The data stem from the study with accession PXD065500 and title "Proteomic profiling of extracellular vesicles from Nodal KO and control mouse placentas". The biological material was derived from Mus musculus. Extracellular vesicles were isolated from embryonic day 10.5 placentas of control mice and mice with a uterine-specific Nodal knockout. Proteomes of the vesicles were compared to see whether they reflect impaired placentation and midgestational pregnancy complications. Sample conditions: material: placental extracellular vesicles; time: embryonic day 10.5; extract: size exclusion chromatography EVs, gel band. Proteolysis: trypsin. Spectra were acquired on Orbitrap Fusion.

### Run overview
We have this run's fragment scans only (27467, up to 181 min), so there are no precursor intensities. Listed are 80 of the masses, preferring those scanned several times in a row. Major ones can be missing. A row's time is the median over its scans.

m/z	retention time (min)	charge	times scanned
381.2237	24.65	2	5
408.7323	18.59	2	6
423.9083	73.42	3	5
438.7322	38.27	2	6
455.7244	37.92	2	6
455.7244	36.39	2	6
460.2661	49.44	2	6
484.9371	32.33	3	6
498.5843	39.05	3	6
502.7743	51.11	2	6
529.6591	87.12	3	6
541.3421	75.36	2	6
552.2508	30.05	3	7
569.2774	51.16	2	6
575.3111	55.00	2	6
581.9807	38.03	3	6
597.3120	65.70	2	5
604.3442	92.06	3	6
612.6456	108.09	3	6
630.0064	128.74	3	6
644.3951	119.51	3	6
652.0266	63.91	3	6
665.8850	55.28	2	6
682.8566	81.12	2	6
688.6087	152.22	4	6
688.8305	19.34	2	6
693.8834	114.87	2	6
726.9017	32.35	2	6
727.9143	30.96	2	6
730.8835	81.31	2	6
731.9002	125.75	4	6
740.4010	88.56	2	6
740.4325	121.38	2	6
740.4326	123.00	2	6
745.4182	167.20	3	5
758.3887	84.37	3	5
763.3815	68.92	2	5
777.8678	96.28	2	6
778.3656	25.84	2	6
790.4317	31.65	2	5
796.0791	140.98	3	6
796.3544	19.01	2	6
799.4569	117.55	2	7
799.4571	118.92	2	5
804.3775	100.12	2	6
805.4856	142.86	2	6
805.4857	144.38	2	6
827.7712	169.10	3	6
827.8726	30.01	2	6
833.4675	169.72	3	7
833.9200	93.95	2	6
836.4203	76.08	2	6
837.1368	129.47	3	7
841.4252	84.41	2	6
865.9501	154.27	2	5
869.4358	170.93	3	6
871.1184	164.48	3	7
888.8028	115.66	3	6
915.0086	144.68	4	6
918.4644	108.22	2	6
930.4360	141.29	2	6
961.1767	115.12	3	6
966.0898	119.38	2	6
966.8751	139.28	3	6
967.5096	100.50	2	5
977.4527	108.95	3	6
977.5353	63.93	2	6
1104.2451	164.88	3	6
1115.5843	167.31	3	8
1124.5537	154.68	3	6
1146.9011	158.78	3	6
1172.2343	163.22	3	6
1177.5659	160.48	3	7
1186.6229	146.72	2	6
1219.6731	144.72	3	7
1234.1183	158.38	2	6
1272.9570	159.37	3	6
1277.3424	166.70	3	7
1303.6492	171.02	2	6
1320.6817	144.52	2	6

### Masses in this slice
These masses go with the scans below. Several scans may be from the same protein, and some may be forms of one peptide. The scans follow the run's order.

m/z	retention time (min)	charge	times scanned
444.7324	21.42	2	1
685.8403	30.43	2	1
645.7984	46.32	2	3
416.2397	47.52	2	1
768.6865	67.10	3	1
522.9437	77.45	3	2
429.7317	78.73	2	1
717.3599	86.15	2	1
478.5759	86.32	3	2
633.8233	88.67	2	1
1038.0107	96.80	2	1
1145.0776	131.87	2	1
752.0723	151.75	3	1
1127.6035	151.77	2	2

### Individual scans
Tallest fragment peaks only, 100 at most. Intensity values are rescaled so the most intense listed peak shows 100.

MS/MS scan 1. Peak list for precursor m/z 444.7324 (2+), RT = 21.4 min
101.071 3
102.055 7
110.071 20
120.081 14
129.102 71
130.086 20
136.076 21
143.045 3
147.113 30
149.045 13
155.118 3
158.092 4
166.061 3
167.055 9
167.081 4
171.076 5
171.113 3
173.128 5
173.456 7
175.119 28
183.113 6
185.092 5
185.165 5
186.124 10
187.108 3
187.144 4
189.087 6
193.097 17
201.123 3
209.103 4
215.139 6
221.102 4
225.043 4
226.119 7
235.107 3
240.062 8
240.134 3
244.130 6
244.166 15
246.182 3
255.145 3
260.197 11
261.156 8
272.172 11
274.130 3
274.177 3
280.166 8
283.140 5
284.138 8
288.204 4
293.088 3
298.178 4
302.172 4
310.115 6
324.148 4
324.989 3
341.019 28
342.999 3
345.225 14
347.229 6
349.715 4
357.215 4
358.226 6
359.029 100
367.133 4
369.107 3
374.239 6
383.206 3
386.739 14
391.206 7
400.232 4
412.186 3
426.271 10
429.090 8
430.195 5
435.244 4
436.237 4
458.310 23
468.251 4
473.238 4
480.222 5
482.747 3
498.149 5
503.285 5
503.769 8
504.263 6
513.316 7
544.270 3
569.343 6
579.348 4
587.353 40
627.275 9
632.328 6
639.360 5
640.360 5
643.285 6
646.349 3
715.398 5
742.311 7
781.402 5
Match: KDTPHYK (favoured, 75%) / DWLEGLR (outside chance, 10%)
The fragments do not clearly separate these candidates.
Peak annotations for the first candidate: y1 +K (147.113); y4 +PHY (544.270); b2 +KD (244.130); y1-H2O (129.102); y1-NH3 (130.086); y3-NH3 (430.195); b2-H2O (226.119); Imm-H (110.071); Imm-Y (136.076)

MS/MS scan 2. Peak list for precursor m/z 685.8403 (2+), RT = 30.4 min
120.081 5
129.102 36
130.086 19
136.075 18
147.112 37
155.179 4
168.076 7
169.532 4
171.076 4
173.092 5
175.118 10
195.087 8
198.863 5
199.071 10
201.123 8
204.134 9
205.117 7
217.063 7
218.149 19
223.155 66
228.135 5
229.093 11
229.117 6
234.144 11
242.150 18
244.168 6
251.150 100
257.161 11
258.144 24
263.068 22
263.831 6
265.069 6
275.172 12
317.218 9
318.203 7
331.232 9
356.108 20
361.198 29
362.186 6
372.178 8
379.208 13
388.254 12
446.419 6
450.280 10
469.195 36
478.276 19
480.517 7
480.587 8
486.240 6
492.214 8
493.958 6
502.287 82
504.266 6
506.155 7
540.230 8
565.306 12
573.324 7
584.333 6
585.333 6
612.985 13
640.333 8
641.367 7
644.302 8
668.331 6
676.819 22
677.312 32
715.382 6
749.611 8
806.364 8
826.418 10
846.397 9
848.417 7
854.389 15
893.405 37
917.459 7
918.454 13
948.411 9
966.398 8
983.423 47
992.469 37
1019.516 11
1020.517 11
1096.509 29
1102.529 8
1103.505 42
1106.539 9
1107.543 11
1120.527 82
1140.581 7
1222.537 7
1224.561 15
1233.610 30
Match: HLQVSC[+58.0055]QELQK (probable, 90%)
Peak annotations: y1 +K (147.112); y2 +Q (275.172); y3 +L (388.254); y6 +C[+58.0055]QE (806.364); y7 +S (893.405); y8 +V (992.469); y9 +Q (1120.527); y10 +L (1233.610); b2 +HL (251.150); b3 +Q (379.208); b4 +V (478.276); b5 +S (565.306); b8 +C[+58.0055]QE (983.423); b8++ (492.214); b9 +L (1096.509); b10 +Q (1224.561); y1-H2O (129.102); y1-NH3 (130.086); y2-H2O (257.161); y2-NH3 (258.144); y9-NH3 (1103.505); b3-H2O (361.198); b3-NH3 (362.186); b8-NH3 (966.398); a2 (223.155); a4 (450.280); int(QV) (228.135); int(LQ) (242.150); int(SC[+58.0055]QE) (506.155)

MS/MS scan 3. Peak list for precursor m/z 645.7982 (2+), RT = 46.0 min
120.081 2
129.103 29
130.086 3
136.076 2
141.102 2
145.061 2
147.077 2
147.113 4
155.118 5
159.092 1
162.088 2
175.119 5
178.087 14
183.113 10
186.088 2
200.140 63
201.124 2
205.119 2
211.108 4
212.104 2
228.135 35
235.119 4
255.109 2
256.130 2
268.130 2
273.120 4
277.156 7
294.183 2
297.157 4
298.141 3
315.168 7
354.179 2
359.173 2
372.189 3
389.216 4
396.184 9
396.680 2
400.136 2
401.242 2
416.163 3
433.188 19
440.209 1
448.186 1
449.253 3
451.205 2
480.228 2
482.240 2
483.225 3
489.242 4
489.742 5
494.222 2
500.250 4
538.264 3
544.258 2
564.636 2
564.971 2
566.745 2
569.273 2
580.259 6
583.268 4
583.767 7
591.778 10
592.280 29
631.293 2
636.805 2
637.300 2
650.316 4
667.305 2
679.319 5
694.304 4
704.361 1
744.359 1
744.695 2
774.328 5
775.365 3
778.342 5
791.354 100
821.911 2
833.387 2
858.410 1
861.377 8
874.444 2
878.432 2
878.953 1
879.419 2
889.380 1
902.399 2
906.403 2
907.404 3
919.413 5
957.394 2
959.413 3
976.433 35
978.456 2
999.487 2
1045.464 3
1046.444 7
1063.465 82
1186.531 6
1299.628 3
Match: NLSGQPNFPC[+58.0055]R (probable, 90%)
Peak annotations: y1 +R (175.119); y3 +PC[+58.0055] (433.188); y4 +F (580.259); y5 +N (694.304); y6 +P (791.354); y6++ (396.184); y7 +Q (919.413); y8 +G (976.433); y9 +S (1063.465); b2 +NL (228.135); b3 +S (315.168); b4 +G (372.189); b5 +Q (500.250); b8 +PNF (858.410); y3-NH3 (416.163); y6-NH3 (774.328); y8-NH3 (959.413); y9-H2O (1045.464); y9-NH3 (1046.444); b2-NH3 (211.108); b3-H2O (297.157); b3-NH3 (298.141); b4-H2O (354.179); b5-H2O (482.240); b5-NH3 (483.225); a2 (200.140); int(SG) (145.061); int(LS-H2O) (183.113); int(GQ) (186.088); int(LS) (201.124); int(PN) (212.104); int(SGQ-H2O) (255.109); int(SGQ) (273.120); int(PNF) (359.173); Imm-F (120.081); y6++ isotope (396.680)

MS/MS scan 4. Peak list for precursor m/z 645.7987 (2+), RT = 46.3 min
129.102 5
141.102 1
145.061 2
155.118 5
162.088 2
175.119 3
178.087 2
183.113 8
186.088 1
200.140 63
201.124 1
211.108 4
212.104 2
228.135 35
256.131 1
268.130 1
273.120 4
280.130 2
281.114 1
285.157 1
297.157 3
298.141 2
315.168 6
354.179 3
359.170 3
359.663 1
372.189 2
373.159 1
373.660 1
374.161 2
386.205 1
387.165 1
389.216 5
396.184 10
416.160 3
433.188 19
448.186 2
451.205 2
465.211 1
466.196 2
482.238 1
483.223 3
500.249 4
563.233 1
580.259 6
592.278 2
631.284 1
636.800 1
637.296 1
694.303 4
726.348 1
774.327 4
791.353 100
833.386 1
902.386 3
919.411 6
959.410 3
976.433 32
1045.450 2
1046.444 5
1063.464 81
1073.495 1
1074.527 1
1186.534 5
The same precursor as scan 3 and at about the same time. Recurring here: scan 3's y3, y4, y5, y6, y6++, y7, y8 and y9.
Match: NLSGQPNFPC[+58.0055]R (probable, 90%)
Peak annotations: y1 +R (175.119); y3 +PC[+58.0055] (433.188); y4 +F (580.259); y5 +N (694.303); y6 +P (791.353); y6++ (396.184); y7 +Q (919.411); y8 +G (976.433); y9 +S (1063.464); b2 +NL (228.135); b3 +S (315.168); b4 +G (372.189); b5 +Q (500.249); y3-NH3 (416.160); y4-NH3 (563.233); y6-NH3 (774.327); y7-NH3 (902.386); y8-NH3 (959.410); y9-H2O (1045.450); y9-NH3 (1046.444); b2-NH3 (211.108); b3-H2O (297.157); b3-NH3 (298.141); b4-H2O (354.179); b5-H2O (482.238); b5-NH3 (483.223); a2 (200.140); prec-H2O++ (636.800); int(SG) (145.061); int(LS-H2O) (183.113); int(GQ) (186.088); int(LS) (201.124); int(PN) (212.104); int(SGQ) (273.120); int(PNF) (359.170); int(LSGQ) (386.205); prec-H2O++ isotope (637.296)

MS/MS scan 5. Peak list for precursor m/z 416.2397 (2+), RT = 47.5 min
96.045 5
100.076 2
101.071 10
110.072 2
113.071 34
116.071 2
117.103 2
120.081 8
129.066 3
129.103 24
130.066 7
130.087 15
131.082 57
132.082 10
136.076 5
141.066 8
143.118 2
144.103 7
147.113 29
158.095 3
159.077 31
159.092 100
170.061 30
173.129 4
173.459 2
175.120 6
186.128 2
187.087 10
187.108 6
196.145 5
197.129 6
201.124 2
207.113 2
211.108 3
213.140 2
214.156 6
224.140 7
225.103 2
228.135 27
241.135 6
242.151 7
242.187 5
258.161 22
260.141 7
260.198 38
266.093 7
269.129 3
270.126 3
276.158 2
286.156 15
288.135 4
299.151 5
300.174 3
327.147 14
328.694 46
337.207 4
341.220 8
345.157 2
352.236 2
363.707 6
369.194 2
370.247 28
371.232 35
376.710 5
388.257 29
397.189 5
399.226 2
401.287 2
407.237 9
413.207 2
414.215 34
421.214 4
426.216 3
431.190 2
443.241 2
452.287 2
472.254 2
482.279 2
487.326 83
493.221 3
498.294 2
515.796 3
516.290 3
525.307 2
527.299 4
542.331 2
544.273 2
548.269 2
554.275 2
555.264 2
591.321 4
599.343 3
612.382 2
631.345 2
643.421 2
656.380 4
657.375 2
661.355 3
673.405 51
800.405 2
Match: GTWVQLK (probable, 85%)
Peak annotations: y1 +K (147.113); y2 +L (260.198); y3 +Q (388.257); y4 +V (487.326); y5 +W (673.405); y5++ (337.207); b2 +GT (159.077); b3 +W (345.157); y1-H2O (129.103); y1-NH3 (130.087); y2-H2O (242.187); y3-H2O (370.247); y3-NH3 (371.232); y5-NH3 (656.380); y5-NH3++ (328.694); b2-H2O (141.066); b3-H2O (327.147); b4-H2O (426.216); b5-H2O (554.275); b5-NH3 (555.264); a2 (131.082); prec-H2O++ (407.237); int(QL-CO) (214.156); int(VQ) (228.135); int(QL) (242.151); int(WV-CO) (258.161); int(TW-CO) (260.141); int(TW-H2O) (270.126); int(WV) (286.156); int(TW) (288.135); int(VQL) (341.220); int(WVQ) (414.215); int(WVQL) (527.299); Imm-Q (101.071); Imm-W (159.092); y5-NH3 isotope (657.375)

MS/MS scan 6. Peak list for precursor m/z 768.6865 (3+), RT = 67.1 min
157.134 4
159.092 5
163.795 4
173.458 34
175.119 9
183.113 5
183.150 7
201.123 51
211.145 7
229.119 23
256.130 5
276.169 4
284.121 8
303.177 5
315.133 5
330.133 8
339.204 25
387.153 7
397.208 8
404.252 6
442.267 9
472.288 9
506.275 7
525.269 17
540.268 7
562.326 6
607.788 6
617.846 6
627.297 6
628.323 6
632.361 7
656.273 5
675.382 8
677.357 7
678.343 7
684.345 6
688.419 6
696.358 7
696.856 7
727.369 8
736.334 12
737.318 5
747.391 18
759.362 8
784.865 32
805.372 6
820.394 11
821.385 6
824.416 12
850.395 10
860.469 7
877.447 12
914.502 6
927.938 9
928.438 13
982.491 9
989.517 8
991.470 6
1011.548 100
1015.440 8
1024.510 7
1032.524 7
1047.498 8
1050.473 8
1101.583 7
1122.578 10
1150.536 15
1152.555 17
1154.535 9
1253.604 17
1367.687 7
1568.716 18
Match: FKDDVMPGTYC[+58.0055]EIDLDKEK (probable, 90%)
Peak annotations: y3 +KEK (404.252); y5 +LD (632.361); y6 +D (747.391); y7 +I (860.469); y8 +E (989.517); y9 +C[+58.0055] (1150.536); y13 (1568.716); y13++ (784.865); y14++ +M (850.395); b2 +FK (276.169); b6 (736.334); b9 +PGT (991.470); b10 +Y (1154.535)

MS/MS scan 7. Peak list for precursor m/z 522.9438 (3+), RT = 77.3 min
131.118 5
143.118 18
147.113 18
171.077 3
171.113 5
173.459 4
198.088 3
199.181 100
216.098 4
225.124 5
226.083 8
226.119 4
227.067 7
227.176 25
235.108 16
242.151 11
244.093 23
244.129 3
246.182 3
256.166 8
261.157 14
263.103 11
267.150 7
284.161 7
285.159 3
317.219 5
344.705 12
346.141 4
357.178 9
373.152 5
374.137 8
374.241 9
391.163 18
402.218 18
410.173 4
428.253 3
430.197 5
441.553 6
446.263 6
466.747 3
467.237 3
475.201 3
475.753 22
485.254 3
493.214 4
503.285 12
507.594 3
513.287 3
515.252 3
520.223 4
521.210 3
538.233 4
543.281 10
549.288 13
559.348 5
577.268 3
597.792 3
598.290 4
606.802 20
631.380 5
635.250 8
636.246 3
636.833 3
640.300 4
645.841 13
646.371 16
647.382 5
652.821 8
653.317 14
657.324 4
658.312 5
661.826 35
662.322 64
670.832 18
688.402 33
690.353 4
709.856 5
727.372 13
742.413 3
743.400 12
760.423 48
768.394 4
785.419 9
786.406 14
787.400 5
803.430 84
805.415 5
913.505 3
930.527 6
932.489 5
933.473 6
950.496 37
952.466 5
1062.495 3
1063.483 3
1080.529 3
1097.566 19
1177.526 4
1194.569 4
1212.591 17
Match: unidentified

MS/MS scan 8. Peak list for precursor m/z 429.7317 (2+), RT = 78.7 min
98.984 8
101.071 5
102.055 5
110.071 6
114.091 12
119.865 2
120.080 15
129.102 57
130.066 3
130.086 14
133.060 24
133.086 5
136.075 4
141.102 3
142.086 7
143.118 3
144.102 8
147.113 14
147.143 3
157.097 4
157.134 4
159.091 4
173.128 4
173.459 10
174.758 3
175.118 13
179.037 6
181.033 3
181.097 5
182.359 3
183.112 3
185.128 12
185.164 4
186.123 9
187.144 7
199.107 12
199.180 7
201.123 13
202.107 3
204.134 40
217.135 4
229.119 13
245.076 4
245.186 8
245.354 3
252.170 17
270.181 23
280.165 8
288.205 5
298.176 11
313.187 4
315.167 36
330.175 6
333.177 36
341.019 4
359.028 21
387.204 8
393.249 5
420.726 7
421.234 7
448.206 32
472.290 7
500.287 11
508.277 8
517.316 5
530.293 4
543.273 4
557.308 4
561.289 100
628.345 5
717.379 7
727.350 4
Match: LSDIPEGK (favoured, 75%)
Peak annotations: y1 +K (147.113); y2 +G (204.134); y3 +E (333.177); b2 +LS (201.123); y1-H2O (129.102); y1-NH3 (130.086); y2-H2O (186.123); y3-H2O (315.167); y7-H2O (727.350); b2-H2O (183.112); b5-H2O (508.277); a2 (173.128); prec-H2O++ (420.726); prec-NH3++ (421.234); Imm-E (102.055)

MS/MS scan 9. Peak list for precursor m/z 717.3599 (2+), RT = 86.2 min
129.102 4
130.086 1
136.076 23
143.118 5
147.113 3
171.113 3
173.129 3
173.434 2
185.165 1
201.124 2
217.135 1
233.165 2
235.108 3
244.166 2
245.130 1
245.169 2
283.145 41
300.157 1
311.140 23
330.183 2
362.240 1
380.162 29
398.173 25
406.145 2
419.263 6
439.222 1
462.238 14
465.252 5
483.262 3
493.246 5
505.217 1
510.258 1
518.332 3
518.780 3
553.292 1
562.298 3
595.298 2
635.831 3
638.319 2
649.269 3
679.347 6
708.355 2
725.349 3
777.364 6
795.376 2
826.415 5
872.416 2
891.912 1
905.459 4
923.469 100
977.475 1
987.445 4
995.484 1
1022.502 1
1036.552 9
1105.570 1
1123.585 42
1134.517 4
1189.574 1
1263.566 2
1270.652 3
Match: YFSLPFC[+58.0055]VGSKK (probable, 90%)
Peak annotations: y1 +K (147.113); y3 +SK (362.240); y4 +G (419.263); y5 +V (518.332); y6 +C[+58.0055] (679.347); y7 +F (826.415); y8 +P (923.469); y8++ (462.238); y9 +L (1036.552); y9++ (518.780); y10 +S (1123.585); y10++ (562.298); y11 +F (1270.652); y11++ (635.831); b2 +YF (311.140); b3 +S (398.173); y1-H2O (129.102); y1-NH3 (130.086); y8-H2O (905.459); y10-H2O (1105.570); y10-H2O++ (553.292); b3-H2O (380.162); b4-H2O (493.246); a2 (283.145); prec-H2O++ (708.355); int(SL-CO) (173.129); int(SL) (201.124); int(PF-CO) (217.135); int(FS) (235.108); int(PF) (245.130); int(PFC[+58.0055]) (406.145); int(PFC[+58.0055]V) (505.217); int(PFC[+58.0055]VGS) (649.269); Imm-Y (136.076)

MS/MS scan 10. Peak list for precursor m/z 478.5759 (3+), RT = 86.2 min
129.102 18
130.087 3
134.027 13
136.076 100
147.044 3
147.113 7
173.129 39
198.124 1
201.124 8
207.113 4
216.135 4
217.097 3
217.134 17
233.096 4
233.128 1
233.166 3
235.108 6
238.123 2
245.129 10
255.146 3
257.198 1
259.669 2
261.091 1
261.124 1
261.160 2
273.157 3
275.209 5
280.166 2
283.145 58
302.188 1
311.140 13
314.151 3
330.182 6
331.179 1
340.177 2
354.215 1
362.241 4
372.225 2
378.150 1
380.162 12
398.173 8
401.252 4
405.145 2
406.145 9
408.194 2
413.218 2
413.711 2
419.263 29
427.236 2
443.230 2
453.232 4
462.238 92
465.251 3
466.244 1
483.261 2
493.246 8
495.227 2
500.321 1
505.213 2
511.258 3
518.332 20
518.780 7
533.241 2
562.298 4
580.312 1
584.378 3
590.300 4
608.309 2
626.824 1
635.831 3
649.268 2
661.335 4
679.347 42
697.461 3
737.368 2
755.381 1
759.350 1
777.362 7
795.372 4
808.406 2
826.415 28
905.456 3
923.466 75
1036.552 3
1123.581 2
The same neutral mass as scan 9, at another charge and at about the same time. Recurring here: scan 9's y7, y8, y8++, y9, y9++, y10, y10++ and y11++.
Match: YFSLPFC[+58.0055]VGSKK (probable, 90%)
Peak annotations: y1 +K (147.113); y2 +K (275.209); y3 +S (362.241); y4 +G (419.263); y5 +V (518.332); y5++ (259.669); y6 +C[+58.0055] (679.347); y6++ (340.177); y7 +F (826.415); y7++ (413.711); y8 +P (923.466); y8++ (462.238); y9 +L (1036.552); y9++ (518.780); y10 +S (1123.581); y10++ (562.298); y11++ +F (635.831); b2 +YF (311.140); b3 +S (398.173); b4 +L (511.258); b5 +P (608.309); b6 +F (755.381); y1-H2O (129.102); y1-NH3 (130.087); y2-H2O (257.198); y4-H2O (401.252); y5-H2O (500.321); y6-H2O (661.335); y7-H2O (808.406); y8-H2O (905.456); y8-H2O++ (453.232); y11-H2O++ (626.824); b3-H2O (380.162); b4-H2O (493.246); b5-H2O (590.300); b6-H2O (737.368); a2 (283.145); a4 (483.261); a5 (580.312); int(SL-CO) (173.129); int(SK-H2O) (198.124); int(SL) (201.124); int(FS-CO) (207.113); int(SK) (216.135); int(FS-H2O) (217.097); int(PF-CO) (217.134); int(C[+58.0055]V-CO) (233.096); int(FS) (235.108); int(PF) (245.129); int(GSK-H2O) (255.146); int(C[+58.0055]V) (261.091); int(GSK) (273.157); int(VGSK) (372.225); int(C[+58.0055]VGS) (405.145); int(PFC[+58.0055]) (406.145); int(PFC[+58.0055]V) (505.213); int(PFC[+58.0055]VGS) (649.268); Imm-Y (136.076)

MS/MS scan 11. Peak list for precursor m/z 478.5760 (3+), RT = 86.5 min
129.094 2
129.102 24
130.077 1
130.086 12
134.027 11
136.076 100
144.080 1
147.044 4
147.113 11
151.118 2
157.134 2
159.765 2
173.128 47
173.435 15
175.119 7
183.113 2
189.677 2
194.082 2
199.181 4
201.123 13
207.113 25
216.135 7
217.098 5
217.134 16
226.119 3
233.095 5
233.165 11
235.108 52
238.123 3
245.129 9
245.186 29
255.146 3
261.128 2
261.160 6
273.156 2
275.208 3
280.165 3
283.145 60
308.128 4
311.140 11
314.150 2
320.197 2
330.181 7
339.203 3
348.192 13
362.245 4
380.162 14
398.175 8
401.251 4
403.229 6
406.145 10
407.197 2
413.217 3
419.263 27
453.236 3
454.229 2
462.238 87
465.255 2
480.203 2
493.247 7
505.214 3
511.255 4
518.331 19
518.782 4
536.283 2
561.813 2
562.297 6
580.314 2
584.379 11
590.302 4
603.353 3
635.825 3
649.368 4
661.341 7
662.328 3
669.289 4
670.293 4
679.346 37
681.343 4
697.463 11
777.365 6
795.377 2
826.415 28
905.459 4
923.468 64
Same precursor as scan 10 and at about the same time. Shared peaks include that scan's y5, y6, y7, y8, y8++, y9++, y10++ and y11++.
Match: YFSLPFC[+58.0055]VGSKK (probable, 90%)
Peak annotations: y1 +K (147.113); y2 +K (275.208); y3 +S (362.245); y4 +G (419.263); y5 +V (518.331); y6 +C[+58.0055] (679.346); y7 +F (826.415); y8 +P (923.468); y8++ (462.238); y9++ +L (518.782); y10++ +S (562.297); y11++ +F (635.825); b2 +YF (311.140); b3 +S (398.175); b4 +L (511.255); y1-H2O (129.102); y1-NH3 (130.086); y4-H2O (401.251); y6-H2O (661.341); y6-NH3 (662.328); y8-H2O (905.459); y8-H2O++ (453.236); b3-H2O (380.162); b4-H2O (493.247); b5-H2O (590.302); a2 (283.145); int(SL-CO) (173.128); int(SL-H2O) (183.113); int(SL) (201.123); int(FS-CO) (207.113); int(SK) (216.135); int(FS-H2O) (217.098); int(PF-CO) (217.134); int(FS) (235.108); int(PF) (245.129); int(GSK-H2O) (255.146); int(GSK) (273.156); int(FSL-H2O) (330.181); int(FSL) (348.192); int(PFC[+58.0055]) (406.145); int(PFC[+58.0055]V) (505.214); Imm-Y (136.076)

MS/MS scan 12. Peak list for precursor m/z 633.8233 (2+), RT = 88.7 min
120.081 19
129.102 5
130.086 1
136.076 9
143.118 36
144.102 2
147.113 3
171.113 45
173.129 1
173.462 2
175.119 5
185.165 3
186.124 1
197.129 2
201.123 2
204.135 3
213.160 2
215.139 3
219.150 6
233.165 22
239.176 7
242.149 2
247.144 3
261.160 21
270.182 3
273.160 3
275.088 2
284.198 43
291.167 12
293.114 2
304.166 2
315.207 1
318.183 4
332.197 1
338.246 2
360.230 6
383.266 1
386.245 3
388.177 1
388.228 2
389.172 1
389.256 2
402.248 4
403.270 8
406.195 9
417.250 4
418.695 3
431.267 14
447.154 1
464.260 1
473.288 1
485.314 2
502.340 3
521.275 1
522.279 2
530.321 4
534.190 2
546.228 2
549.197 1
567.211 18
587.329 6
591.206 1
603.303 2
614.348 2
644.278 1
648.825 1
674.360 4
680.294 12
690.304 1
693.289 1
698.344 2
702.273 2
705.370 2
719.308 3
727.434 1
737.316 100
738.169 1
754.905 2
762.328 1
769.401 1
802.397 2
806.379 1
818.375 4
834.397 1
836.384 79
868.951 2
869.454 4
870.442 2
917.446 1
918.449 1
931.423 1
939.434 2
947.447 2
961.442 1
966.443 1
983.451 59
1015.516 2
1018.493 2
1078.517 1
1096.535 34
Match: AVLFVGLC[+58.0055]DSGK (probable, 90%)
Peak annotations: y1 +K (147.113); y2 +G (204.135); y3 +S (291.167); y4 +D (406.195); y5 +C[+58.0055] (567.211); y6 +L (680.294); y7 +G (737.316); y8 +V (836.384); y8++ (418.695); y9 +F (983.451); y10 +L (1096.535); b2 +AV (171.113); b3 +L (284.198); b4 +F (431.267); y1-H2O (129.102); y1-NH3 (130.086); y2-H2O (186.124); y3-H2O (273.160); y4-H2O (388.177); y4-NH3 (389.172); y5-H2O (549.197); y7-H2O (719.308); y8-H2O (818.375); a2 (143.118); a4 (403.270); int(VL-CO) (185.165); int(VL) (213.160); int(FV-CO) (219.150); int(LF-CO) (233.165); int(FV) (247.144); int(LF) (261.160); int(VGL) (270.182); int(FVG) (304.166); int(VLF) (360.230); int(LFVG) (417.250); int(GLC[+58.0055]D) (447.154); Imm-F (120.081)

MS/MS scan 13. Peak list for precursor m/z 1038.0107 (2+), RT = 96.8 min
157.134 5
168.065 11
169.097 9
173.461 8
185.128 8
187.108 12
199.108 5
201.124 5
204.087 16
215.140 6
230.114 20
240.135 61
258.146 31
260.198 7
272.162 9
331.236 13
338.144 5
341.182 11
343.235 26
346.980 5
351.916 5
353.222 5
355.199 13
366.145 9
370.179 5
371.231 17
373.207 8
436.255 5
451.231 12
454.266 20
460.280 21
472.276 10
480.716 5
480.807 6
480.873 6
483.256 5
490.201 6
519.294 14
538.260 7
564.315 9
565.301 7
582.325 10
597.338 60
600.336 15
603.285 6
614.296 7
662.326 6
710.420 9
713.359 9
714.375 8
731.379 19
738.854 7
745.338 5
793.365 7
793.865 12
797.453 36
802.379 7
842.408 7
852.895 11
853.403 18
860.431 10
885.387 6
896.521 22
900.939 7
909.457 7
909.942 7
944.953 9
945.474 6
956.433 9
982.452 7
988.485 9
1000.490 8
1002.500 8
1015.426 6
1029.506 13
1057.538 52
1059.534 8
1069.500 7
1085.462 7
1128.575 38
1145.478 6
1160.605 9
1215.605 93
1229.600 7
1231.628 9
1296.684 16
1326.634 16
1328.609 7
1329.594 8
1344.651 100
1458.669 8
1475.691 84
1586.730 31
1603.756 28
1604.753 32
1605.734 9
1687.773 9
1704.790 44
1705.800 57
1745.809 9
Match: VSALTQMESAC[+58.0055]VSIHEALK (probable, 90%)
Peak annotations: y2 +LK (260.198); y3 +A (331.236); y4 +E (460.280); y5 +H (597.338); y6 +I (710.420); y7 +S (797.453); y8 +V (896.521); y9 +C[+58.0055] (1057.538); y10 +A (1128.575); y11 +S (1215.605); y12 +E (1344.651); y13 +M (1475.691); y14 +Q (1603.756); y14++ (802.379); y15 +T (1704.790); y15++ (852.895); y16++ +L (909.457); y17++ +A (944.953); y18++ +S (988.485); b2 +VS (187.108); b3 +A (258.146); b4 +L (371.231); b5 +T (472.276); b6 +Q (600.336); b7 +M (731.379); b8 +E (860.431); y12-H2O (1326.634); y13-NH3 (1458.669); y14-NH3 (1586.730); y14-H2O++ (793.365); y14-NH3++ (793.865); y15-NH3 (1687.773); y16-NH3++ (900.939); b2-H2O (169.097); b3-H2O (240.135); b4-H2O (353.222); b5-H2O (454.266); b6-H2O (582.325); b7-H2O (713.359); b8-H2O (842.408); b10-H2O (1000.490); a4 (343.235); prec-NH3++ (1029.506); int(AL-CO) (157.134); int(AL) (185.128); int(SI) (201.124); int(LT) (215.140); int(TQ) (230.114); int(SAL) (272.162); int(HEA) (338.144); int(SALT) (373.207); int(IHEA) (451.231); int(TQME) (490.201); y15++ isotope (853.403); y14 isotope (1604.753); y14 2nd isotope (1605.734); y15 isotope (1705.800)

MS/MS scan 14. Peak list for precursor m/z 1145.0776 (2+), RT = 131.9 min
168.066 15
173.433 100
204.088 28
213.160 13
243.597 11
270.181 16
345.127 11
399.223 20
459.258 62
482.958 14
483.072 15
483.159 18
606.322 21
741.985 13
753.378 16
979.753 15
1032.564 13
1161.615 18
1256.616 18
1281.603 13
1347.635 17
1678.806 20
Match: VIGIDLGTTYC[+58.0055]SVGVFFPGTGK (probable, 90%)
Peak annotations: y5 (459.258); y6 +F (606.322); y7 +F (753.378); y12 (1256.616); y16 (1678.806); b2 +VI (213.160); b3 +G (270.181); b12 (1281.603); int(IGID) (399.223)

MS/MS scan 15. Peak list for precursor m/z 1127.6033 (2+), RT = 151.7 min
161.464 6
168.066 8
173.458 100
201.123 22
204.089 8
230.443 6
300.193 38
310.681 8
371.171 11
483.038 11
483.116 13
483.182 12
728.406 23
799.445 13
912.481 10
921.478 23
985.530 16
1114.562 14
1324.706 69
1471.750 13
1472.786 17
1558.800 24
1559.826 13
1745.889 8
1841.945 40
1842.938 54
Match: SLVLPWSFPLEWAPQNLTR (secure, 99%)
Peak annotations: y6 (728.406); y7 +A (799.445); y8 +W (985.530); y9 +E (1114.562); y11 +PL (1324.706); y12 +F (1471.750); y13 +S (1558.800); y15 +PW (1841.945); y15++ (921.478); b2 +SL (201.123); b3 +V (300.193); b8-H2O (912.481); int(PWS) (371.171); y13 isotope (1559.826); y15 isotope (1842.938)

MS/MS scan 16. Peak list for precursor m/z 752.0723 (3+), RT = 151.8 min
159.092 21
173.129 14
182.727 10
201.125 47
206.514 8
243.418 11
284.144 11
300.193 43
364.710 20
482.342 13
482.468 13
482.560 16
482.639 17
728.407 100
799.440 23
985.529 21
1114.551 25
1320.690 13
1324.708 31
Same neutral mass as scan 15, at another charge and at about the same time. The peaks in common include scan 15's b2, b3, y6, y7, y8, y9 and y11.
Match: SLVLPWSFPLEWAPQNLTR (probable, 90%)
Peak annotations: y6 (728.407); y6++ (364.710); y7 +A (799.440); y8 +W (985.529); y9 +E (1114.551); y11 +PL (1324.708); b2 +SL (201.125); b3 +V (300.193); a2 (173.129); int(PW) (284.144); Imm-W (159.092)

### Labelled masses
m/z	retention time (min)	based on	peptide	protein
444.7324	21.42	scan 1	KDTPHYK (uncertain)	Scrib, if the peptide is right
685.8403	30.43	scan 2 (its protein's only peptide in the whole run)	HLQVSC[+58.0055]QELQK	Lrrn4cl (rests on one peptide)
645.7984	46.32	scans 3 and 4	NLSGQPNFPC[+58.0055]R	Tm9sf3
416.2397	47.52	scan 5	GTWVQLK	Rpl21
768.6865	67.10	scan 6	FKDDVMPGTYC[+58.0055]EIDLDKEK	Tm9sf3
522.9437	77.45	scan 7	no label	-
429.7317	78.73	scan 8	LSDIPEGK (uncertain)	Uqcrfs1, if the peptide is right
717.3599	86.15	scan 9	YFSLPFC[+58.0055]VGSKK	Tm9sf3
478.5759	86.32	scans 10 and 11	YFSLPFC[+58.0055]VGSKK	Tm9sf3
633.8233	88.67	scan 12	AVLFVGLC[+58.0055]DSGK	Srprb
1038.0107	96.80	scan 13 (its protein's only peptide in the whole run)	VSALTQMESAC[+58.0055]VSIHEALK	Tmed7 (rests on one peptide)
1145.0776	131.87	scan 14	VIGIDLGTTYC[+58.0055]SVGVFFPGTGK	Hspa13
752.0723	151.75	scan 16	SLVLPWSFPLEWAPQNLTR	Tor1aip2
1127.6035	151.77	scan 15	SLVLPWSFPLEWAPQNLTR	Tor1aip2

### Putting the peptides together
- Scans 3, 4, 6, 9, 10 and 11: 3 peptides of Transmembrane 9 superfamily member 3 (Tm9sf3, Q9ET30). These scans cover residues 58-69, 96-114 and 417-427 of its 587 residues.